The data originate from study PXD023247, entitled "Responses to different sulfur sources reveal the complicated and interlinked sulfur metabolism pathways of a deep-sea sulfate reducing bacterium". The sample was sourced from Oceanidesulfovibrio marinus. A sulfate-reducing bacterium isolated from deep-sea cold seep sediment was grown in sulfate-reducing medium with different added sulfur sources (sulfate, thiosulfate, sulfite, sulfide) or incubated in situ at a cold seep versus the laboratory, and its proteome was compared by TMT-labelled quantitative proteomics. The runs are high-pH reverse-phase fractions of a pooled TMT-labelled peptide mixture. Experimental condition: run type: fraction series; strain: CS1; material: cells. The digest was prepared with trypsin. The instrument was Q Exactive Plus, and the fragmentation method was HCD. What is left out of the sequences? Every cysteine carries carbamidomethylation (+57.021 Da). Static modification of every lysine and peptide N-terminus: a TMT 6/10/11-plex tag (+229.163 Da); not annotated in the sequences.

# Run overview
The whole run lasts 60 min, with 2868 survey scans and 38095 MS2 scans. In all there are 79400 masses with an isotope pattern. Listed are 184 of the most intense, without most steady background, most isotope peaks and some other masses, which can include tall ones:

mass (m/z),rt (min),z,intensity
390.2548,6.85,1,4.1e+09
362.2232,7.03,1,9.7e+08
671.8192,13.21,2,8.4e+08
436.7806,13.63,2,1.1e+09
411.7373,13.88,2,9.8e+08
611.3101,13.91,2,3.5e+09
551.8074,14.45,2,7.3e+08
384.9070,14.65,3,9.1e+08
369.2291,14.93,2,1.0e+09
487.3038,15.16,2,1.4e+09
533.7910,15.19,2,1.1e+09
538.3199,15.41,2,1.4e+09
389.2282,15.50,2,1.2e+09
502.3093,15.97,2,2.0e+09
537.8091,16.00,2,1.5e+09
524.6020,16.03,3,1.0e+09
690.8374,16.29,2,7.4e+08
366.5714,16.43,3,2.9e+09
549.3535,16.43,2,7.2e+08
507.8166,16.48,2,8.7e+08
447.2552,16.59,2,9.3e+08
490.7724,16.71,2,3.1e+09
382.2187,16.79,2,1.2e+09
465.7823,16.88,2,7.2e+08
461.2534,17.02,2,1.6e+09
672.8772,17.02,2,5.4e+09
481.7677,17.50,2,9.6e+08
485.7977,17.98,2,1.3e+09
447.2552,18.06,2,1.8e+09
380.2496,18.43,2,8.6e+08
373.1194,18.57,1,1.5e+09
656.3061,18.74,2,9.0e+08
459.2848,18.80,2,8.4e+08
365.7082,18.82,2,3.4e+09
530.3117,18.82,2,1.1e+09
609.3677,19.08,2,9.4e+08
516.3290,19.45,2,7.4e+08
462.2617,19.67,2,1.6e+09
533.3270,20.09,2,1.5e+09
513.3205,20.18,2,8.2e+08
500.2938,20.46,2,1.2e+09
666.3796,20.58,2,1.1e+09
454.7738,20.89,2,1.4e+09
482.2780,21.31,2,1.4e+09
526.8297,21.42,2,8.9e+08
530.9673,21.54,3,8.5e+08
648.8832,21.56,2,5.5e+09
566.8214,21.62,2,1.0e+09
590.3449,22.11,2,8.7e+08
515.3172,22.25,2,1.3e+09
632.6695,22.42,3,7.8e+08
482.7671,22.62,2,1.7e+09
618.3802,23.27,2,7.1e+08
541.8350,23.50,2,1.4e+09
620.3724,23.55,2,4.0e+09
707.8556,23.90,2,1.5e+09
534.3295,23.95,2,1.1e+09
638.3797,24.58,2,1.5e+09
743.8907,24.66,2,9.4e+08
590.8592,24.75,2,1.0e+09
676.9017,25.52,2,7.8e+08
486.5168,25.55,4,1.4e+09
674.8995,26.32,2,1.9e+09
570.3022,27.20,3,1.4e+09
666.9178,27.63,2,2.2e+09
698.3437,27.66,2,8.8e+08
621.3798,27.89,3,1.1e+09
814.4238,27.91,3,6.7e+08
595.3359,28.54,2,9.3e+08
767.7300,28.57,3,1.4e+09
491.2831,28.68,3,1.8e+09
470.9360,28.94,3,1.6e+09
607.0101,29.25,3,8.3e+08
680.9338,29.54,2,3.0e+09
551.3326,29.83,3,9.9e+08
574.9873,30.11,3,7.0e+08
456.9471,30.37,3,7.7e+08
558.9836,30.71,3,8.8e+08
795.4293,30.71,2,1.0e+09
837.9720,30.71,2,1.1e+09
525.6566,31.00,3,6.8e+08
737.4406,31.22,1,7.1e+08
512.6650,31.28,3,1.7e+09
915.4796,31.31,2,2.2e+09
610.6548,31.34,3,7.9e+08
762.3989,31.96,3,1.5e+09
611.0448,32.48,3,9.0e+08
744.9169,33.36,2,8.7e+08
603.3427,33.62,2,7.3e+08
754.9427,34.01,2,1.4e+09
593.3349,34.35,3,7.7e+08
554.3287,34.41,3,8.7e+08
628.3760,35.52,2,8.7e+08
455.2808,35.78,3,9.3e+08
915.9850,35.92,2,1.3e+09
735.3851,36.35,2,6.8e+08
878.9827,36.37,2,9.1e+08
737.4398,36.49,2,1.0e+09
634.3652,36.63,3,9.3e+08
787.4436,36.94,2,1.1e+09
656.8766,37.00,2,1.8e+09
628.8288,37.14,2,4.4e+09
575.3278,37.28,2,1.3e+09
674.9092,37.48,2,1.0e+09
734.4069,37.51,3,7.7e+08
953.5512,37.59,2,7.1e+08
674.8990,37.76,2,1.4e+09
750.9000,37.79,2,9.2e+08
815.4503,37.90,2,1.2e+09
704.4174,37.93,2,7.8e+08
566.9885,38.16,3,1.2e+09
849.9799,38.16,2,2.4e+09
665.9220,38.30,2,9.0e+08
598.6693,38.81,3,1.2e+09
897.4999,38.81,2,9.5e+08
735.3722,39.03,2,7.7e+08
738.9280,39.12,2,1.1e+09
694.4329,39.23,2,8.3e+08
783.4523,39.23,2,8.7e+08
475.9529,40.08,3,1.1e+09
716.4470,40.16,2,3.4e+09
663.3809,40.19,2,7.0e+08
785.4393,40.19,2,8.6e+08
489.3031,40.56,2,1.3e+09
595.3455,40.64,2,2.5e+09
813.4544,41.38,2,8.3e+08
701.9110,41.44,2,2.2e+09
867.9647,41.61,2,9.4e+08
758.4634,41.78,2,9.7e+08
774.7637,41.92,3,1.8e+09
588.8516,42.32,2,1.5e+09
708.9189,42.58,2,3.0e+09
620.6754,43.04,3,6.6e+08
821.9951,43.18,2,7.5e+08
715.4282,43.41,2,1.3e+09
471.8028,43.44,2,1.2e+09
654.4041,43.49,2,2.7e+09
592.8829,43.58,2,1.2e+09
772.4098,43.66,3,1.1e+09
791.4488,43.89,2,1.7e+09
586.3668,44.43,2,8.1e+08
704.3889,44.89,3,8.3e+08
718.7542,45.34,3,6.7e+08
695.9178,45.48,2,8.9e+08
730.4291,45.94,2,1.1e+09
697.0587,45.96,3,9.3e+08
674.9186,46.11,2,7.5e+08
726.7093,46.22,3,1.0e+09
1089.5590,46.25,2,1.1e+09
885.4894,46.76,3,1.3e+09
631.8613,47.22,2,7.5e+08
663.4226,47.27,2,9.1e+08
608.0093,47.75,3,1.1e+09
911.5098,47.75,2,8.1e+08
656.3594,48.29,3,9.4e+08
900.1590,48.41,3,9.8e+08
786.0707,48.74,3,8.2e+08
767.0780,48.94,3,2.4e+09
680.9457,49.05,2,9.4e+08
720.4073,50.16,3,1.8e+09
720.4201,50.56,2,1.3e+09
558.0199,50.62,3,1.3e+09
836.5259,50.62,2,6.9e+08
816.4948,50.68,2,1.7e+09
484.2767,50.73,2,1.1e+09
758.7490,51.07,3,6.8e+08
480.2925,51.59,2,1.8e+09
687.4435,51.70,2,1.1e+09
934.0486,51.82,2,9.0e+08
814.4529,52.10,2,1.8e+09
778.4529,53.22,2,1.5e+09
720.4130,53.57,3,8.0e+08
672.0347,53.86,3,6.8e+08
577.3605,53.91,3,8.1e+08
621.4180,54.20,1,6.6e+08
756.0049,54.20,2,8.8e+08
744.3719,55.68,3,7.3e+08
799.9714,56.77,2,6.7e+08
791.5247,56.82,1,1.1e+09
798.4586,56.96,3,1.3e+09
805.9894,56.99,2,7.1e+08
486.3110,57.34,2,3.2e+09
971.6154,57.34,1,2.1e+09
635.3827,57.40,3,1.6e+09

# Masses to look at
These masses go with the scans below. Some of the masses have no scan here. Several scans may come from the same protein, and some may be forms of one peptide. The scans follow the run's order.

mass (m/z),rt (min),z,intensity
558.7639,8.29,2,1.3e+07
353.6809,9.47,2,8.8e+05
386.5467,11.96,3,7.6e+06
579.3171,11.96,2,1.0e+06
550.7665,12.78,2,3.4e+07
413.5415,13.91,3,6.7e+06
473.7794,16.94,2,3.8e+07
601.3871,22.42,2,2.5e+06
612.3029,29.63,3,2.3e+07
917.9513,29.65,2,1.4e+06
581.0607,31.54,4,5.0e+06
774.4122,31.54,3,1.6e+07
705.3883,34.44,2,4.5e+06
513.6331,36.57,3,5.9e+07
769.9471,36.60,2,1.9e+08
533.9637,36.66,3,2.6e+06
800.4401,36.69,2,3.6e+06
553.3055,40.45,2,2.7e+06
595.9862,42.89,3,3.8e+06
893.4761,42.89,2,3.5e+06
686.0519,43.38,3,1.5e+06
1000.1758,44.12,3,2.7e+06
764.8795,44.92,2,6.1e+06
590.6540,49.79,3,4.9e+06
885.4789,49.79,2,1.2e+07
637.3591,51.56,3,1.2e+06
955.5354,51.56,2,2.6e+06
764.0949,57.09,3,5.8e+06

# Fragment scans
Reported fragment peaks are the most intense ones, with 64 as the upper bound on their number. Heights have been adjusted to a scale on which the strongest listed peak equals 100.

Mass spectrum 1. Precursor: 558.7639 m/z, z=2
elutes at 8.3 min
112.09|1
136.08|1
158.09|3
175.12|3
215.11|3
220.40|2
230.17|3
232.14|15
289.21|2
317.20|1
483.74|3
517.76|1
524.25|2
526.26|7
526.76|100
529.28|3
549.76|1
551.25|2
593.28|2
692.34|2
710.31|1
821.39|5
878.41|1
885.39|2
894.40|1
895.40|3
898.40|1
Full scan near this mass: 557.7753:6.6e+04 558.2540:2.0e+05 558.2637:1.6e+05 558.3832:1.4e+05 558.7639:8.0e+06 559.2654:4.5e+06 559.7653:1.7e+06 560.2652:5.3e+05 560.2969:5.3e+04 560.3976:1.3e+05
Likeliest peptide: SM[Oxidation]EYEGR (confidence 99%)
Peak assignments:
526.76,precursor-64^2
232.14,y2
821.39,b5-64
230.17,intact tag
175.12,y1
158.09,y1-17
529.28,b3-64
215.11,y2-17
524.25,y4
289.21,a1
885.39,b5
692.34,b4-64
593.28,b3
136.08,immonium Y
549.76,precursor-18^2
878.41,b6-64
317.20,b1
112.09,immonium R-17

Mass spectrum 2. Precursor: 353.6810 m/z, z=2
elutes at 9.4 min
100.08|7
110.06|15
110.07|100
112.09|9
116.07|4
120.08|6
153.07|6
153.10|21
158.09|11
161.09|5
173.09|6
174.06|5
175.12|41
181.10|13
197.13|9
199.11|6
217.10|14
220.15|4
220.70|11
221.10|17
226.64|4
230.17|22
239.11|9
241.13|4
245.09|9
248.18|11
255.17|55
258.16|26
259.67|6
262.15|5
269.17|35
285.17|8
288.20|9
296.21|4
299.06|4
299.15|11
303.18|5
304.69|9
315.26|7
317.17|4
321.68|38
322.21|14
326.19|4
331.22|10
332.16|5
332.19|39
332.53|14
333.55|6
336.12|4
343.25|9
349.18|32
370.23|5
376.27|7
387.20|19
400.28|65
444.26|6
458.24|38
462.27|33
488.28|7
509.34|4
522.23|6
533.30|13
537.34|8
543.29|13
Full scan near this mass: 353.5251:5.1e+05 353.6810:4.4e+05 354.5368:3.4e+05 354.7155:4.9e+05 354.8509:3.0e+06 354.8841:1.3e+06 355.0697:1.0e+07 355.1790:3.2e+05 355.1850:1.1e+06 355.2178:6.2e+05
Likeliest peptide: no confident match

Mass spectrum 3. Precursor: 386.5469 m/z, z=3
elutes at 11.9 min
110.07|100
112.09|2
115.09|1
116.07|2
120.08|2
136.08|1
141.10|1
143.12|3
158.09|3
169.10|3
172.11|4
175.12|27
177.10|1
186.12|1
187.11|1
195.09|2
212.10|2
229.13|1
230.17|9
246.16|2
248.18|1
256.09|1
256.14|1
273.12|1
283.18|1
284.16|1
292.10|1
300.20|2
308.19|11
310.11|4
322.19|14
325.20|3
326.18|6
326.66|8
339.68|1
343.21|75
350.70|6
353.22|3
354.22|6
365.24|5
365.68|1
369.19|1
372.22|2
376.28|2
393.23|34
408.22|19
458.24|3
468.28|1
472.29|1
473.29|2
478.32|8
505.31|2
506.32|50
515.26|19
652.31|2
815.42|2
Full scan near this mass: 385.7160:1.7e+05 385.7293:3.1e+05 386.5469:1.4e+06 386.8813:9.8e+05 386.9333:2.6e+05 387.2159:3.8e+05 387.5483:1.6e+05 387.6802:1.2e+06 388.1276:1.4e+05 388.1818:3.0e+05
Likeliest peptide: YLHGDPAR (confidence 99%)
Peak assignments:
110.07,immonium H
343.21,y3
506.32,b2
393.23,b1
175.12,y1
408.22,b5^2
515.26,y5
322.19,b3^2
230.17,intact tag
326.66,y6^2
478.32,a2
326.18,y3-17
350.70,b4^2
365.24,a1
310.11,int HGD
172.11,y3^2
158.09,y1-17
325.20,y3-18
169.10,int PA
458.24,y4
652.31,y6
112.09,immonium R-17
246.16,y2
195.09,int HG
815.42,b5
136.08,immonium Y
229.13,y2-17
141.10,int PA-28

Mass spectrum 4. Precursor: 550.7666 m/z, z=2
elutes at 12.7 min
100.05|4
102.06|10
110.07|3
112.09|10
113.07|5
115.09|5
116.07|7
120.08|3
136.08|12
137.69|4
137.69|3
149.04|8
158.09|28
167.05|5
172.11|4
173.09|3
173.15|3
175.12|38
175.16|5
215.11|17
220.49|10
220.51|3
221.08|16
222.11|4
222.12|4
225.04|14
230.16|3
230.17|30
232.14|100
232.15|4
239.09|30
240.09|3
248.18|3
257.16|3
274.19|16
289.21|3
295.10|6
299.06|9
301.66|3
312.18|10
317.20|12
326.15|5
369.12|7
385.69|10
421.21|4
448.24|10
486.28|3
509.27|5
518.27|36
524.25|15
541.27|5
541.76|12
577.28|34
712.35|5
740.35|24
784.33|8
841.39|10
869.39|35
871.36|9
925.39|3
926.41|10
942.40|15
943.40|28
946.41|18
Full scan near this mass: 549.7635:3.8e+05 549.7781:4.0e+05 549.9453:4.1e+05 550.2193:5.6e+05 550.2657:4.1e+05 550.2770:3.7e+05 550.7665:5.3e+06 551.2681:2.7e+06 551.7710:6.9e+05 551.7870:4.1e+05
Compared with scan 1, the neutral mass is about 15.99 Da lighter. Recurring here: that scan's b1, y1, y2 and y4. Moved by the same mass: scan 1's b3 to 577.28, b5 to 869.39.
Likeliest peptide: SMEYEGR (confidence 98%)
Peak assignments:
232.14,y2
175.12,y1
869.39,b5
577.28,b3
230.17,intact tag
158.09,y1-17
740.35,b4
215.11,y2-17
524.25,y4
541.76,precursor-18^2
136.08,immonium Y
317.20,b1
841.39,a5
448.24,b2
112.09,immonium R-17
102.06,immonium E
926.41,b6
784.33,y6
712.35,a4
289.21,a1

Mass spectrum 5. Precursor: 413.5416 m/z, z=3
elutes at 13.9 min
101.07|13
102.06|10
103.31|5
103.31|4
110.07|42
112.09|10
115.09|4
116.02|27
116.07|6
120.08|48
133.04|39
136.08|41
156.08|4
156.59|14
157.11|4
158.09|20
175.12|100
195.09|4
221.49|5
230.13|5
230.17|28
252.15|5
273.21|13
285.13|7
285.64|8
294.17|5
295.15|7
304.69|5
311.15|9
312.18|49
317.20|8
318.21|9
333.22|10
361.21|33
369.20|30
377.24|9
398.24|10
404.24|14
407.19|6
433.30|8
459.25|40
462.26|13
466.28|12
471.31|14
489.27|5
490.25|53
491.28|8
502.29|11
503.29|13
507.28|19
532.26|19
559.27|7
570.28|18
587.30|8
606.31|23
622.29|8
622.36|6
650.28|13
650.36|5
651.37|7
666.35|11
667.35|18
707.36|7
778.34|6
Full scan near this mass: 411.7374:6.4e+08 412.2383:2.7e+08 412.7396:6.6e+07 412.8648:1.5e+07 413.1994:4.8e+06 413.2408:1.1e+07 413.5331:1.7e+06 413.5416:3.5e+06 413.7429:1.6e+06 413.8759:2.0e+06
Likeliest peptide: FNDTYGHR (confidence 99%)
Peak assignments:
175.12,y1
312.18,y2
120.08,immonium F
110.07,immonium H
136.08,immonium Y
369.20,y3
230.17,intact tag
606.31,b3
158.09,y1-17
532.26,y4
156.59,y2^2
112.09,immonium R-17
377.24,b1
491.28,b2
707.36,b4
295.15,y2-17
294.17,y2-18
157.11,y1-18
195.09,int GH

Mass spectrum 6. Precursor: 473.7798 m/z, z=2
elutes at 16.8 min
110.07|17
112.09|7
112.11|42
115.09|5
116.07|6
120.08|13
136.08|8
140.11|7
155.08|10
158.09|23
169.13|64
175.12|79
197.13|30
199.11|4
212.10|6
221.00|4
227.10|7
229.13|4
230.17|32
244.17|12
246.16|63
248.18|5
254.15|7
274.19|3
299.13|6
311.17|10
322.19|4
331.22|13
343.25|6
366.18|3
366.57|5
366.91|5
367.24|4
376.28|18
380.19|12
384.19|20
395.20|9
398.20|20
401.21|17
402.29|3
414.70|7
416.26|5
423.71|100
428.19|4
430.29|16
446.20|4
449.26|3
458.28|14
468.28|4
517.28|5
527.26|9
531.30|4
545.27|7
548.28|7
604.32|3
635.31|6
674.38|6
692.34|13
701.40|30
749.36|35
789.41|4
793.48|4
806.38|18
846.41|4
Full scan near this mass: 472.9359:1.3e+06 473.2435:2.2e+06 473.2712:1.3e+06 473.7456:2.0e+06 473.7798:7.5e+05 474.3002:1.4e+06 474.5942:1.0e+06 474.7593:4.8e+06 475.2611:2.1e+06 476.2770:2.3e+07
Likeliest peptide: unassigned

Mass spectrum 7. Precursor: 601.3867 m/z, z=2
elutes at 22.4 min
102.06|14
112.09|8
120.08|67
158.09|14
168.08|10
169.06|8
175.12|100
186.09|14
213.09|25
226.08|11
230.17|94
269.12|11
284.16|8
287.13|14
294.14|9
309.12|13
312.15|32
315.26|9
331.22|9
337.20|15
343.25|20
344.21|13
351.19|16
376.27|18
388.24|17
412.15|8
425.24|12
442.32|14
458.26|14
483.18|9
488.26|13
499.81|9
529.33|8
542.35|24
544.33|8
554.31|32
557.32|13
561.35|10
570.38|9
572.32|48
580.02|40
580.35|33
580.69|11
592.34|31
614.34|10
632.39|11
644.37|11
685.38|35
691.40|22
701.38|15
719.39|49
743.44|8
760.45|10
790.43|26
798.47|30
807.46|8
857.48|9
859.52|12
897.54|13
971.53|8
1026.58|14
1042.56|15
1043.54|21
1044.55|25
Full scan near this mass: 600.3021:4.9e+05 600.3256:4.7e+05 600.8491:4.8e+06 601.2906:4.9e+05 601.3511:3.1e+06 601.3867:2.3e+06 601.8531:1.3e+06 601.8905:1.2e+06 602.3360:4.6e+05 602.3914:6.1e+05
Likeliest peptide: LVQAGQK (confidence 90%)
Peak assignments:
230.17,intact tag
343.25,b1
376.27,y1
442.32,b2
859.52,y6
632.39,y4
760.45,y5
561.35,y3
315.26,a1
570.38,b3
544.33,y3-17
Further peaks fit a co-eluting peptide: NNVGALVER/2 at m/z 600.85, with y1 175.12, b2 458.26, b3 557.32, b4 614.34, y6 644.37, b5 685.38, y7 743.44, b6 798.47, y8 857.48, b7 897.54, b8 1026.58

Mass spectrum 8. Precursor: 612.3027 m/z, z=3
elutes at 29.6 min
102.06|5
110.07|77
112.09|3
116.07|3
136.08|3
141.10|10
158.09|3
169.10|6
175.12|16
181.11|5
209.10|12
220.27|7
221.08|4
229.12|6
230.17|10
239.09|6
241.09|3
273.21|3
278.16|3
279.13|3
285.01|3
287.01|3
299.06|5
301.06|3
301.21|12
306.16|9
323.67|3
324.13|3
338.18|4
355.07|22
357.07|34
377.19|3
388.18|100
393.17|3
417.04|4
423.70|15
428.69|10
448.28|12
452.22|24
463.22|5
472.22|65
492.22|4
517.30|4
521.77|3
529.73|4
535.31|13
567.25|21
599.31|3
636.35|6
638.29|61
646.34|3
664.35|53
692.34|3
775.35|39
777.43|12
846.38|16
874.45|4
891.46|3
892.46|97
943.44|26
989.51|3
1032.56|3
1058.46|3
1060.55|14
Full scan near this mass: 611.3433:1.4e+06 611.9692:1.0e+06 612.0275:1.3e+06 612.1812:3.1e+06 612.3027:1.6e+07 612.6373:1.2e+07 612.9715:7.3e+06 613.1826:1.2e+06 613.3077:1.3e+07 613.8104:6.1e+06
Likeliest peptide: AFSELDPAHADNYR (confidence 99%)
Peak assignments:
388.18,y6^2
892.46,b6
110.07,immonium H
472.22,y8^2
638.29,y5
664.35,b4
775.35,y6
943.44,y8
452.22,y3
567.25,y4
175.12,y1
846.38,y7
423.70,y7^2
1060.55,b8
535.31,b3
209.10,int AH
448.28,b2
301.21,b1
777.43,b5
230.17,intact tag
141.10,int PA-28
306.16,int PAH
169.10,int PA
229.12,int LD
636.35,a4
102.06,immonium E
181.11,int AH-28
463.22,y8-18^2
529.73,y9^2
338.18,y2
874.45,b6-18
517.30,b3-18
492.22,int PAHAD
273.21,a1
158.09,y1-17
1058.46,y9
324.13,int HAD
136.08,immonium Y
989.51,b7
1032.56,a8
692.34,b11^2
599.31,b9^2
112.09,immonium R-17
377.19,int PAHA
646.34,b4-18

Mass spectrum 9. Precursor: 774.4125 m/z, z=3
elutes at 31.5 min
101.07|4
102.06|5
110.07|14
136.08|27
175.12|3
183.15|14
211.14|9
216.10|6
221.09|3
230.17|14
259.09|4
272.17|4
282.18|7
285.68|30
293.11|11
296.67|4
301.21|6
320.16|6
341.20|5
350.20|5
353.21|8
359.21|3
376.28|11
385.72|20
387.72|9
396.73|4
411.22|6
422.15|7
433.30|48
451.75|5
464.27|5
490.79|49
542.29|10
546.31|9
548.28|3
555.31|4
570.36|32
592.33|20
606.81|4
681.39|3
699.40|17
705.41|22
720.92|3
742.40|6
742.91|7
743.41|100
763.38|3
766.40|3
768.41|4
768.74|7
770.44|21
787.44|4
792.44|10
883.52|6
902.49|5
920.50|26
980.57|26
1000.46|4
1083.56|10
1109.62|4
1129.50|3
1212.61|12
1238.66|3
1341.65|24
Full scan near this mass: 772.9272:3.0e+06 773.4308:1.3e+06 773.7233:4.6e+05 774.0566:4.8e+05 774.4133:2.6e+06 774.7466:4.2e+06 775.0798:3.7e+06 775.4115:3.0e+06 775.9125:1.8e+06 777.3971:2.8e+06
Likeliest peptide: AYQISQYEEPIAEHGK (confidence 99%)
Peak assignments:
490.79,y7^2
433.30,y2
570.36,y3
285.68,y3^2
136.08,immonium Y
980.57,y7
920.50,b6
1341.65,b9
705.41,b4
770.44,y5
592.33,b3
385.72,y5^2
699.40,y4
110.07,immonium H
230.17,intact tag
183.15,int PI-28
1212.61,b8
293.11,int YE
376.28,y1
792.44,b5
1083.56,b7
546.31,y8-18^2
211.14,int PI
282.18,int PIA
768.74,precursor-17^3
422.15,int YEE
411.22,int EPIA
301.21,b1
216.10,int SQ
883.52,y6
902.49,b6-18
350.20,y4^2
341.20,y4-18^2
464.27,b2
102.06,immonium E
555.31,y8^2
259.09,int EE
768.41,precursor-18^3
1109.62,y8
101.07,immonium Q
1238.66,y9
681.39,y4-18
548.28,int PIAEH

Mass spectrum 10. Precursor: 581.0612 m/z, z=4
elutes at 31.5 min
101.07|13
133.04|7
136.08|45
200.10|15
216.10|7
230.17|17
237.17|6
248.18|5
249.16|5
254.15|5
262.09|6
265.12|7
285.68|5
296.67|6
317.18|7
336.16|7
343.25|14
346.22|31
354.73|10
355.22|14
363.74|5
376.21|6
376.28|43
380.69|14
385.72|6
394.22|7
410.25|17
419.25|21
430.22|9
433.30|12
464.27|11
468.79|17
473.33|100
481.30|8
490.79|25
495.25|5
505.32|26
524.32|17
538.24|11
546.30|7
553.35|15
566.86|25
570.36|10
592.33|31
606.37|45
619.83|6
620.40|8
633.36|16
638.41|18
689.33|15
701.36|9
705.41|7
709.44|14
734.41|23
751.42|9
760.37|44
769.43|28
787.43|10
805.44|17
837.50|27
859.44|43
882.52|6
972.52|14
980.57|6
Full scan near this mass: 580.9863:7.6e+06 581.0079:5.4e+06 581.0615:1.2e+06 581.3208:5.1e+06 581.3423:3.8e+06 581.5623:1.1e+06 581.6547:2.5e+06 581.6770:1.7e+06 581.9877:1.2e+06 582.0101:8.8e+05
The same neutral mass as scan 9, in a different charge state and at about the same time. Shared peaks include scan 9's b4, y1, y2, y3, y3^2, y5^2, y7 and y7^2.
Likeliest peptide: AYQISQYEEPIAEHGK (confidence 99%)
Peak assignments:
136.08,immonium Y
376.28,y1
592.33,b3
490.79,y7^2
230.17,intact tag
101.07,immonium Q
433.30,y2
464.27,b2
570.36,y3
701.36,y10^2
705.41,b4
546.30,y8-18^2
619.83,y9^2
980.57,y7
385.72,y5^2
285.68,y3^2
Further peaks fit a co-eluting peptide: DDATGAVLYTEK/3 at m/z 580.99, with y2 505.32, y3 606.37, b5 689.33, b6 760.37, y4 769.43, b7 859.44, y5 882.52, b8 972.52

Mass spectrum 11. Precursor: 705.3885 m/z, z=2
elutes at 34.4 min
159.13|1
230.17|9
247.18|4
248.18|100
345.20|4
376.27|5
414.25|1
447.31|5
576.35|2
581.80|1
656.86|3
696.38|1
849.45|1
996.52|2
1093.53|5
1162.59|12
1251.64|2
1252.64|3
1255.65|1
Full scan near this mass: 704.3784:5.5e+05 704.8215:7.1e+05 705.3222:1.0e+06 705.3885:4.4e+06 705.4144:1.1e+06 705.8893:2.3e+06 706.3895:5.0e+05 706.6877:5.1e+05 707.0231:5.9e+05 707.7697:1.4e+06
Likeliest peptide: DSLMASEAK (confidence 80%)
Peak assignments:
230.17,intact tag
447.31,y2
376.27,y1
345.20,b1
576.35,y3
696.38,precursor-18^2

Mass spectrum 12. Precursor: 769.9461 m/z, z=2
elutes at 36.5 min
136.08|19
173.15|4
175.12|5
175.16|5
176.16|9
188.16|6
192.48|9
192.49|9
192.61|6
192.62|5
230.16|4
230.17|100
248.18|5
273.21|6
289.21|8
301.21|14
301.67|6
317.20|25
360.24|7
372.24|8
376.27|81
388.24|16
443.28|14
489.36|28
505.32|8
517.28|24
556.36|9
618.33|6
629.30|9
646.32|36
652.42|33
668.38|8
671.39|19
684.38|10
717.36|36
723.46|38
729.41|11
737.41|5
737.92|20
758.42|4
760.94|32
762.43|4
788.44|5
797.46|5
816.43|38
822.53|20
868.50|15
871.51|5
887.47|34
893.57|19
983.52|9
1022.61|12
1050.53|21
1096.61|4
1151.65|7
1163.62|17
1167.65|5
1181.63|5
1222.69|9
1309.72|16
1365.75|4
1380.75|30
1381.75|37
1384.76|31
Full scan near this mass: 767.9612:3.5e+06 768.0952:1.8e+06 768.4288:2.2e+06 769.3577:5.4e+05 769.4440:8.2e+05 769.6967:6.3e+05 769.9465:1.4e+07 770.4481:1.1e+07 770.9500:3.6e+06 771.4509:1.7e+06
Likeliest peptide: SAEEAVAYLK (confidence 99%)
Peak assignments:
230.17,intact tag
376.27,y1
723.46,y4
816.43,b6
646.32,b4
717.36,b5
887.47,b7
652.42,y3
760.94,precursor-18^2
489.36,y2
317.20,b1
517.28,b3
1050.53,b8
822.53,y5
136.08,immonium Y
893.57,y6
1163.62,b9
388.24,b2
1022.61,y7
1222.69,y9
289.21,a1
1151.65,y8
360.24,a2
618.33,a4
788.44,a6

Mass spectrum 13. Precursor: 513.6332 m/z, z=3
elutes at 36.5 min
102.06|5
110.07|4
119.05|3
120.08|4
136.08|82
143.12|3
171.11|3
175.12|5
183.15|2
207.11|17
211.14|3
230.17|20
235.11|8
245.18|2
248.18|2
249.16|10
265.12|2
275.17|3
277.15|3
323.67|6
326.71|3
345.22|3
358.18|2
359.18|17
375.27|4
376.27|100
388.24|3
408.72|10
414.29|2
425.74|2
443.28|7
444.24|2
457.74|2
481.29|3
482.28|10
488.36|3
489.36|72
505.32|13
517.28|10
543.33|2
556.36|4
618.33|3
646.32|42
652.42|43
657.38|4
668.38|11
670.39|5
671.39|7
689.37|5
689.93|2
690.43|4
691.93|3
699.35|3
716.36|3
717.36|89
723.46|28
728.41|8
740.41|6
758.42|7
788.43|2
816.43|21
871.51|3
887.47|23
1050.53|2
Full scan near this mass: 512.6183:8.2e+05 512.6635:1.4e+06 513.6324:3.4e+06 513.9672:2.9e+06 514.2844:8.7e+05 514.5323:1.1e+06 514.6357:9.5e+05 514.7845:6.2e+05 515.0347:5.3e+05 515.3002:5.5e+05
Same neutral mass as scan 12, in a different charge state and at about the same time. The peaks in common include scan 12's b5, b6, b7, b8, y1, y2, y3 and y4.
Likeliest peptide: SAEEAVAYLK (confidence 99%)
Peak assignments:
376.27,y1
717.36,b5
136.08,immonium Y
489.36,y2
652.42,y3
646.32,b4
723.46,y4
887.47,b7
816.43,b6
230.17,intact tag
207.11,int AY-28
249.16,int YL-28
517.28,b3
235.11,int AY
102.06,immonium E
689.37,a5
143.12,int AV-28
171.11,int AV
326.71,y3^2
277.15,int YL
388.24,b2
699.35,b5-18
618.33,a4
788.43,a6
245.18,y2^2
1050.53,b8

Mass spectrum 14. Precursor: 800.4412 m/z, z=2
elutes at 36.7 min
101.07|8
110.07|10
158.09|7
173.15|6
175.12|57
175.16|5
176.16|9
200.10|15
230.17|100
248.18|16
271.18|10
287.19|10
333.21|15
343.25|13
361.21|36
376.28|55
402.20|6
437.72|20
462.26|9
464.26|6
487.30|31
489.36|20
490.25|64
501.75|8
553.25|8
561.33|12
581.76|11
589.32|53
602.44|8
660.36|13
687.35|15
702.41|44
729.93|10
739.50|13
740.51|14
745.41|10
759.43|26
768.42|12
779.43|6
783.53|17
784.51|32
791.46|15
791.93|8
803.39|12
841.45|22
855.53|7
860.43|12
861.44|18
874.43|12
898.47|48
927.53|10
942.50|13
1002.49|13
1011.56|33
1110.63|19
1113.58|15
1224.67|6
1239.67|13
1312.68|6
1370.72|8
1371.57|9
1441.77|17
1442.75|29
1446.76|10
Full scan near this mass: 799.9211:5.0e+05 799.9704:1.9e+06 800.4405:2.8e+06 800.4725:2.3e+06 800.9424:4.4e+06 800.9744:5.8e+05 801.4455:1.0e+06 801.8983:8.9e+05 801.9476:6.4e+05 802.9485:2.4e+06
Likeliest peptide: MEVLGPAGEAQLR (confidence 99%)
Peak assignments:
230.17,intact tag
490.25,b2
175.12,y1
589.32,b3
898.47,y9
702.41,b4
361.21,b1
1011.56,y10
487.30,y4
759.43,b5
841.45,y8
1110.63,y11
1113.58,b9
333.21,a1
200.10,int AQ
1239.67,y12
561.33,a3
271.18,y2-17
462.26,a2
101.07,immonium Q
791.93,precursor-17^2
158.09,y1-17
1312.68,b11
Further peaks fit a co-eluting peptide: GPFVDDHLIK/2 at m/z 799.97, with y1 376.28, y2 489.36, y3 602.44, y4 739.50, b5 745.41, b6 860.43

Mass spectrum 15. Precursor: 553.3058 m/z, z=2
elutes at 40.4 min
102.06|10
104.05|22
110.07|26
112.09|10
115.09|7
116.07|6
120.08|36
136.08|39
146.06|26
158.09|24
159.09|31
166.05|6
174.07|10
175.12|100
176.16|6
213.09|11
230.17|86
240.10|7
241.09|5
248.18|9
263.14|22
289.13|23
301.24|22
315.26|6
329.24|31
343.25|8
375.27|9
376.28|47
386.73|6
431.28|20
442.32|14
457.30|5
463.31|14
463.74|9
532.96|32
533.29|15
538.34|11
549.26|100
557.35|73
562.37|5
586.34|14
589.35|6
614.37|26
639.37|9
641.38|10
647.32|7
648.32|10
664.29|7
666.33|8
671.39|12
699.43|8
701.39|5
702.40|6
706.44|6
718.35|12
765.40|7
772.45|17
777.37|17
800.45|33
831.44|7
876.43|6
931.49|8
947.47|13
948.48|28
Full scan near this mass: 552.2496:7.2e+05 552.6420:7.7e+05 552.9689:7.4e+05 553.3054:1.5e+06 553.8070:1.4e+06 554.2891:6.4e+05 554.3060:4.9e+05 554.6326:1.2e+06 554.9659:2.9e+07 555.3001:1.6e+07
Likeliest peptide: VLDGWMR (confidence 99%)
Peak assignments:
175.12,y1
549.26,y4
230.17,intact tag
557.35,b3
800.45,b5
159.09,immonium W
329.24,b1
614.37,b4
158.09,y1-17
289.13,y2-17
104.05,immonium M
301.24,a1
772.45,a5
777.37,y6
442.32,b2
112.09,immonium R-17
931.49,b6
664.29,y5

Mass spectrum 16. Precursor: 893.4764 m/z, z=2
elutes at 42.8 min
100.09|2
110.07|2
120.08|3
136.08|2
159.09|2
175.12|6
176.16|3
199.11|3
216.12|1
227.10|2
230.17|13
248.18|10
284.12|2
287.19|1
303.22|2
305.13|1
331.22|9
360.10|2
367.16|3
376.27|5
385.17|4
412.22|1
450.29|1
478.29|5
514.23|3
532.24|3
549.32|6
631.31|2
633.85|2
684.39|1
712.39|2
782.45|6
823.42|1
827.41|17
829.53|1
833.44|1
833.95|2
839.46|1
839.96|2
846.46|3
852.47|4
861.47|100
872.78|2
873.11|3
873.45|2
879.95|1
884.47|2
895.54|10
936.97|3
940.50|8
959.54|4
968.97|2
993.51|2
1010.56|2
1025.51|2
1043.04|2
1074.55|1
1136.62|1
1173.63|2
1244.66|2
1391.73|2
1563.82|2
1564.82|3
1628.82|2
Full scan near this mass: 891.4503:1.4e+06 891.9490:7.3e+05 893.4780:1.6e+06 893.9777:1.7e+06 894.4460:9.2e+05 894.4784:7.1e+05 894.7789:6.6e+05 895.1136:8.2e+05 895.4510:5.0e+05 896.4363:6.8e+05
Likeliest peptide: TFAYDIPVSQIM[Oxidation]R (confidence 99%)
Peak assignments:
861.47,precursor-64^2
827.41,b5
230.17,intact tag
895.54,y8-64
331.22,b1
940.50,b6
175.12,y1
549.32,b3
782.45,y7-64
478.29,b2
959.54,y8
846.46,y7
120.08,immonium F
712.39,b4
1173.63,y10-64
1391.73,y12-64
884.47,precursor-18^2
303.22,a1
1244.66,y11-64
1010.56,y9-64
136.08,immonium Y
450.29,a2
412.22,int PVSQ
305.13,y2-17
1136.62,b8
684.39,a4
1074.55,y9

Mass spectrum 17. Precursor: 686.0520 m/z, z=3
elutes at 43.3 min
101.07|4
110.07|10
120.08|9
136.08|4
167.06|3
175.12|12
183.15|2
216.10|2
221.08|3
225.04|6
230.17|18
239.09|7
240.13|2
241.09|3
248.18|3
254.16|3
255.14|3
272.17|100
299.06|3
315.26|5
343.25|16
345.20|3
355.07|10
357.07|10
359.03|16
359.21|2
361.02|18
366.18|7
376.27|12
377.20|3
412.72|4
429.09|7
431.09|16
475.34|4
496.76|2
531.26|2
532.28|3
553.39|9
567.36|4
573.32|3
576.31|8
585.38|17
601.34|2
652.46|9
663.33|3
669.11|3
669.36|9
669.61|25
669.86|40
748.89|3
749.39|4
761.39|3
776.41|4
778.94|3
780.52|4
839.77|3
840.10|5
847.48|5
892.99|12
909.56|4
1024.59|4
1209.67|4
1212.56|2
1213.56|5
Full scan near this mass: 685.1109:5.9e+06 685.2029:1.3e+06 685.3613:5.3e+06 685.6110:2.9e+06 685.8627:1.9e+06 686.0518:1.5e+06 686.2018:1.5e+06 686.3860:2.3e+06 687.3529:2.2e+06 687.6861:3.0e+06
Likeliest peptide: LPLVQEN[Deamidated]GQPLHLDPR (confidence 98%)
Peak assignments:
272.17,y2
230.17,intact tag
343.25,b1
892.99,b14^2
175.12,y1
110.07,immonium H
553.39,b3
652.46,b4
576.31,int PLHLD
366.18,int HLD
315.26,a1
847.48,y7
909.56,b6
1024.59,b7
101.07,immonium Q
1209.67,b9
780.52,b5
778.94,b12^2
254.16,y2-18
255.14,y2-17

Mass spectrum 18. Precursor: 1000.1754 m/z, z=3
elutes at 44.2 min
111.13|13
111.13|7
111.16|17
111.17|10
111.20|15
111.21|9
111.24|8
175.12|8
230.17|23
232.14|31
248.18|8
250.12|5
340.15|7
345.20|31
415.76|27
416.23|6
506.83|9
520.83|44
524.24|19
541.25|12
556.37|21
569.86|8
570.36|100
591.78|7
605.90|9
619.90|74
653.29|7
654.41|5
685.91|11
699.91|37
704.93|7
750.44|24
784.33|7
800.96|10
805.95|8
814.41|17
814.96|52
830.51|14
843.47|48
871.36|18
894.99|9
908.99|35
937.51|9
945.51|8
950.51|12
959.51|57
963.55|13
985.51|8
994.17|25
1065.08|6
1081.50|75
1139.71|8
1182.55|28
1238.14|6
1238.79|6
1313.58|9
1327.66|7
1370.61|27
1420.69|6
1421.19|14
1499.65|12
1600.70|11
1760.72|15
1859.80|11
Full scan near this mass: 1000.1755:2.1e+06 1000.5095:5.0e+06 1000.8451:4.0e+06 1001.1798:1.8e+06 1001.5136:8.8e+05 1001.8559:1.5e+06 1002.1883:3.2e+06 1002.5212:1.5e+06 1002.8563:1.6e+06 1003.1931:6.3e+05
Against scan 4, this peptide measures about 1897.99 Da heavier. Shared peaks include scan 4's y1, y2, y4 and y6.
Likeliest peptide: DAGKPLVVCTEGMTPLSMEYEGR (confidence 99%)
Peak assignments:
570.36,b7^2
1081.50,y9
619.90,b8^2
959.51,b14^2
814.96,b11^2
843.47,b12^2
520.83,b6^2
699.91,b9^2
908.99,b13^2
345.20,b1
232.14,y2
1182.55,y10
415.76,b4^2
1370.61,y12
994.17,precursor-18^3
750.44,b10^2
230.17,intact tag
524.24,y4
871.36,y7
1760.72,y15
830.51,b4
1499.65,y13
541.25,y9^2
950.51,b14-18^2
1859.80,y16
1600.70,y14
1313.58,y11
1139.71,b7
175.12,y1
805.95,b11-18^2
591.78,y10^2
784.33,y6
1327.66,y22^2
653.29,y5
1238.14,b19^2
416.23,b2
1238.79,b8

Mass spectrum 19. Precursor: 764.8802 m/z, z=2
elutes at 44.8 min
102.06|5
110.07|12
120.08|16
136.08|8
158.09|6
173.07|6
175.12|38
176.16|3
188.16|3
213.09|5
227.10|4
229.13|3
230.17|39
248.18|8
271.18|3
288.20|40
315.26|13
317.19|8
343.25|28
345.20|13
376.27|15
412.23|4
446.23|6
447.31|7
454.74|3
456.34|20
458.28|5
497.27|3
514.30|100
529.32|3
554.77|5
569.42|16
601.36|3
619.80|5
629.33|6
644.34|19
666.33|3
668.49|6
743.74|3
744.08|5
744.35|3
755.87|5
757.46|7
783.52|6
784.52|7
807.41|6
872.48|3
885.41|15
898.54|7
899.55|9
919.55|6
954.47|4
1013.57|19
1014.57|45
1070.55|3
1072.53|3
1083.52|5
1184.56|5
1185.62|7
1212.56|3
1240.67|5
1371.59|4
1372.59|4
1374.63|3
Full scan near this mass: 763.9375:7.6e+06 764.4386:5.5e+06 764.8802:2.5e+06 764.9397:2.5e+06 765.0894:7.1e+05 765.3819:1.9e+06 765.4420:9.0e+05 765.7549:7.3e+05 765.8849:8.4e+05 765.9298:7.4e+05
Likeliest peptide: DLADYFEEAAR (confidence 99%)
Peak assignments:
230.17,intact tag
175.12,y1
644.34,b4
120.08,immonium F
885.41,y7
345.20,b1
136.08,immonium Y
317.19,y3
807.41,b5
446.23,y4
158.09,y1-17
102.06,immonium E
1184.56,y10
458.28,b2
1083.52,b7
755.87,precursor-18^2
954.47,b6
229.13,y2-17
1212.56,b8
529.32,b3
Further peaks fit a co-eluting peptide: ILIVDDDPEIR/2 at m/z 763.93, with y2 288.20, b2 456.34, y4 514.30, b3 569.42, y5 629.33, b4 668.49, y6 744.35, b5 783.52, b6 898.54, b7 1013.57

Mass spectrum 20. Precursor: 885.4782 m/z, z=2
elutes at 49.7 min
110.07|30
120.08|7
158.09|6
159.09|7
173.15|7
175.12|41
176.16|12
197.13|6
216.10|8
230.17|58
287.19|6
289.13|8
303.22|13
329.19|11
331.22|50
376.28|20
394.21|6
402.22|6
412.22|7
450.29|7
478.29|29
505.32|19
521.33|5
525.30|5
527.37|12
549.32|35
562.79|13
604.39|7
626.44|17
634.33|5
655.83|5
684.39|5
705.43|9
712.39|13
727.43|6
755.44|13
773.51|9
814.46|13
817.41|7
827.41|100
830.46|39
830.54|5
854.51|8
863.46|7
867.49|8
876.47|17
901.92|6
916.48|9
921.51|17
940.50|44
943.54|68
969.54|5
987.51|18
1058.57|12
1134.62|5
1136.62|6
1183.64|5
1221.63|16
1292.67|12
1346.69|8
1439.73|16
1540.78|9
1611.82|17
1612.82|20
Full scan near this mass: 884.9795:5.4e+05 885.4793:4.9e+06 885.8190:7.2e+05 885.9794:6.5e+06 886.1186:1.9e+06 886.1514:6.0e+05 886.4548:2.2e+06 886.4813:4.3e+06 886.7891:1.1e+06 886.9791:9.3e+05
Against scan 16, this peptide measures about 16.00 Da lighter. The peaks in common include that scan's b1, b2, b3, b4, b5, b6, b8 and y1. Shifted by that mass: scan 16's y7 to 830.46, y8 to 943.54, y9 to 1058.57.
Likeliest peptide: TFAYDIPVSQIMR (confidence 99%)
Peak assignments:
827.41,b5
943.54,y8
230.17,intact tag
331.22,b1
940.50,b6
175.12,y1
830.46,y7
549.32,b3
478.29,b2
876.47,precursor-18^2
1221.63,y10
1439.73,y12
712.39,b4
303.22,a1
1292.67,y11
1058.57,y9
216.10,int SQ
289.13,y2-17
120.08,immonium F
412.22,int PVSQ
450.29,a2
402.22,y3-17
197.13,int PV
1136.62,b8
158.09,y1-17
525.30,int PVSQI
521.33,a3
684.39,a4
634.33,y5

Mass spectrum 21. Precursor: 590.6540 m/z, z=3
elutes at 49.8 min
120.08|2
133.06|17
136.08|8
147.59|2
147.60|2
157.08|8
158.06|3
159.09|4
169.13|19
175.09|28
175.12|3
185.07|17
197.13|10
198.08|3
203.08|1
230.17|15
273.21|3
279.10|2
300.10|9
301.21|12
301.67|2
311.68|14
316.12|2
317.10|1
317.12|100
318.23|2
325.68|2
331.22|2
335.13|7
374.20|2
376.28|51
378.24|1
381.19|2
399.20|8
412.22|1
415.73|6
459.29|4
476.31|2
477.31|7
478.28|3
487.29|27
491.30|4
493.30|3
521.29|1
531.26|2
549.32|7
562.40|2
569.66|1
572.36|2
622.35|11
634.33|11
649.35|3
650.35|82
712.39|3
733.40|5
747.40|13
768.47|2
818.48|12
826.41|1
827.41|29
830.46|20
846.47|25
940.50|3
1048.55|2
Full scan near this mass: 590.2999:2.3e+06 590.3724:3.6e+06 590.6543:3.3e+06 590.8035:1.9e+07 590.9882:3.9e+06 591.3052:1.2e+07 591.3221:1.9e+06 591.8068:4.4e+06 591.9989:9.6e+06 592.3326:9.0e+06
Same neutral mass as scan 20, at another charge and at about the same time. The peaks in common include scan 20's b2, b3, b4, b5, b6, y1, y5 and y7.
Likeliest peptide: TFAYDIPVSQIMR (confidence 99%)
Peak assignments:
827.41,b5
830.46,y7
230.17,intact tag
634.33,y5
136.08,immonium Y
549.32,b3
415.73,y7^2
733.40,y6
175.12,y1
940.50,b6
712.39,b4
478.28,b2
120.08,immonium F
331.22,b1

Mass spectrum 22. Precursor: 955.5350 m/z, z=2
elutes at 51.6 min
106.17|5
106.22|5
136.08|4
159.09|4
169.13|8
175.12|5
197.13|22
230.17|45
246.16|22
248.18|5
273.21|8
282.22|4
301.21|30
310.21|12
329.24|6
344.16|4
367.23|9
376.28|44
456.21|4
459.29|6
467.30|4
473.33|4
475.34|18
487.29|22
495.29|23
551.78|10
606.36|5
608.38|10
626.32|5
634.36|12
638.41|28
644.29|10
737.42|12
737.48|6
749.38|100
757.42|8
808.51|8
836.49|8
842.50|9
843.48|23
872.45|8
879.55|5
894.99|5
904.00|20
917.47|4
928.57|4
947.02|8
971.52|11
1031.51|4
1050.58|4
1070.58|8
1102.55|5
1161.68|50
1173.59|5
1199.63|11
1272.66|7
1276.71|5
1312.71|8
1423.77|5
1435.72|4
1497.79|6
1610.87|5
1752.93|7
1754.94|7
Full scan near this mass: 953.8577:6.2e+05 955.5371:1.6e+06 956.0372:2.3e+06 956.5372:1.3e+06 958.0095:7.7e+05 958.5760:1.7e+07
Likeliest peptide: AWFDPANAAVYVK (confidence 99%)
Peak assignments:
749.38,b4
1161.68,y9
230.17,intact tag
376.28,y1
301.21,b1
638.41,y3
487.29,b2
475.34,y2
634.36,b3
273.21,a1
947.02,precursor-17^2
808.51,y5
1272.66,b10
737.48,y4
459.29,a2
1276.71,y10
1173.59,b9
1423.77,y11
879.55,y6
606.36,a3
1102.55,b8
159.09,immonium W
1031.51,b7
136.08,immonium Y
1435.72,b11
917.47,b6

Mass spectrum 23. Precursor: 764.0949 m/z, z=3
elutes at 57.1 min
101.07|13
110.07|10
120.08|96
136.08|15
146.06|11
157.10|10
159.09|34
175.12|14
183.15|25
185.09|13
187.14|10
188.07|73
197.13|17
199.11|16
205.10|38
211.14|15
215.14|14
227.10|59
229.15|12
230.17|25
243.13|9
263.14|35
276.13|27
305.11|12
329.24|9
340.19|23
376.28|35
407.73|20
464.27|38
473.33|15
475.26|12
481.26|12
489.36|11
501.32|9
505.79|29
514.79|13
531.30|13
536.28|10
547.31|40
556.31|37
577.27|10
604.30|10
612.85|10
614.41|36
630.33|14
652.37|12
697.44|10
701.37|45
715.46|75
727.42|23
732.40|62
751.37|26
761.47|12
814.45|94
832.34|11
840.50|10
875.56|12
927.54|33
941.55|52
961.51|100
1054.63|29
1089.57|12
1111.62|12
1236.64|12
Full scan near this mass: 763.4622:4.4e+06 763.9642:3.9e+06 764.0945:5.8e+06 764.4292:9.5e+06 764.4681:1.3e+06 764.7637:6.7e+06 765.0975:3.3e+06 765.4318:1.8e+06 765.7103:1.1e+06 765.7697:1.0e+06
Likeliest peptide: TLGITPELFQPIFENSVR (confidence 99%)
Peak assignments:
961.51,y8
120.08,immonium F
715.46,b5
941.55,b7
614.41,b4
1054.63,b8
751.37,y6
230.17,intact tag
340.19,int PEL
473.33,a3
175.12,y1
101.07,immonium Q
1089.57,y9
475.26,y4
1236.64,y10
481.26,y8^2
536.28,y9-18^2
604.30,y5
697.44,b5-18
501.32,b3

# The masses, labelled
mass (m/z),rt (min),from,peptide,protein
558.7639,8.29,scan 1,SM[Oxidation]EYEGR,ABC transporter substrate-binding protein (A0A6P1ZQC5)
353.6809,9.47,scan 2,unlabelled,-
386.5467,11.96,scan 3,YLHGDPAR,histidine kinase (A0ABX6NMK0)
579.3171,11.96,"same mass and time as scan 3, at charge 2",YLHGDPAR,histidine kinase (A0ABX6NMK0)
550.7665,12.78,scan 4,SMEYEGR,ABC transporter substrate-binding protein (A0A6P1ZQC5)
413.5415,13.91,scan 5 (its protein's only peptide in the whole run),FNDTYGHR,diguanylate cyclase (A0A6P1ZM19) (rests on one peptide)
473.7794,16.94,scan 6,unlabelled,-
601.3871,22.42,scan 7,LVQAGQK,Heterodisulfide reductase subunit C (A0A6P1ZB23)
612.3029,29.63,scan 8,AFSELDPAHADNYR,ABC transporter substrate-binding protein (A0A6P1ZQC5)
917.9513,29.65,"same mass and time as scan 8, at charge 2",AFSELDPAHADNYR,ABC transporter substrate-binding protein (A0A6P1ZQC5)
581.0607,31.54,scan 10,AYQISQYEEPIAEHGK,gatB
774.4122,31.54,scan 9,AYQISQYEEPIAEHGK,gatB
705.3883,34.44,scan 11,DSLMASEAK (uncertain),"histidine kinase (A0ABX6NMK0), if the peptide is right"
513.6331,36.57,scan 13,SAEEAVAYLK,gatB
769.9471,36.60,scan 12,SAEEAVAYLK,gatB
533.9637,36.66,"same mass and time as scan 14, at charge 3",MEVLGPAGEAQLR,histidine kinase (A0ABX6NMK0)
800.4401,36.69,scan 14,MEVLGPAGEAQLR,histidine kinase (A0ABX6NMK0)
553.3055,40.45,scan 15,VLDGWMR,ABC transporter substrate-binding protein (A0A6P1ZQC5)
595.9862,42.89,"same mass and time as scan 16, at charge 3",TFAYDIPVSQIM[Oxidation]R,Heterodisulfide reductase subunit C (A0A6P1ZB23)
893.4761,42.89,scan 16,TFAYDIPVSQIM[Oxidation]R,Heterodisulfide reductase subunit C (A0A6P1ZB23)
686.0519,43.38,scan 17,LPLVQEN[Deamidated]GQPLHLDPR,DUF4445 domain-containing protein (A0ABX6NJQ4)
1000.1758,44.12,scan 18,DAGKPLVVCTEGMTPLSMEYEGR,ABC transporter substrate-binding protein (A0A6P1ZQC5)
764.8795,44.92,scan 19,DLADYFEEAAR,gatB
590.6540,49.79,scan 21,TFAYDIPVSQIMR,Heterodisulfide reductase subunit C (A0A6P1ZB23)
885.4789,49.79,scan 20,TFAYDIPVSQIMR,Heterodisulfide reductase subunit C (A0A6P1ZB23)
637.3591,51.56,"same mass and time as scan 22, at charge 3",AWFDPANAAVYVK,ABC transporter substrate-binding protein (A0A6P1ZQC5)
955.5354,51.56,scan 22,AWFDPANAAVYVK,ABC transporter substrate-binding protein (A0A6P1ZQC5)
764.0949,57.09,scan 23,TLGITPELFQPIFENSVR,histidine kinase (A0ABX6NMK0)

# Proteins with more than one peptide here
- Scans 1, 4, 8, 15, 18 and 22: 5 peptides of ABC transporter substrate-binding protein (DQK91_02325, A0A6P1ZQC5). These scans cover residues 103-125, 132-144, 149-162 and 174-180 of its 317 residues.
- Scans 3, 14 and 23: 3 peptides of histidine kinase (E8L03_19240, A0ABX6NMK0). These scans cover residues 98-110, 515-522 and 878-895 of its 980 residues. Scan 11 may belong here too.
- Scans 7, 16, 20 and 21: 2 peptides of Heterodisulfide reductase subunit C (DQK91_21710, A0A6P1ZB23). These scans cover residues 42-61 of its 185 residues.
- Scans 9, 10, 12, 13 and 19: 3 peptides of Aspartyl/glutamyl-tRNA(Asn/Gln) amidotransferase subunit B (gatB, A0A6P1ZJX9). These scans cover residues 90-105, 162-171 and 325-335 of its 477 residues.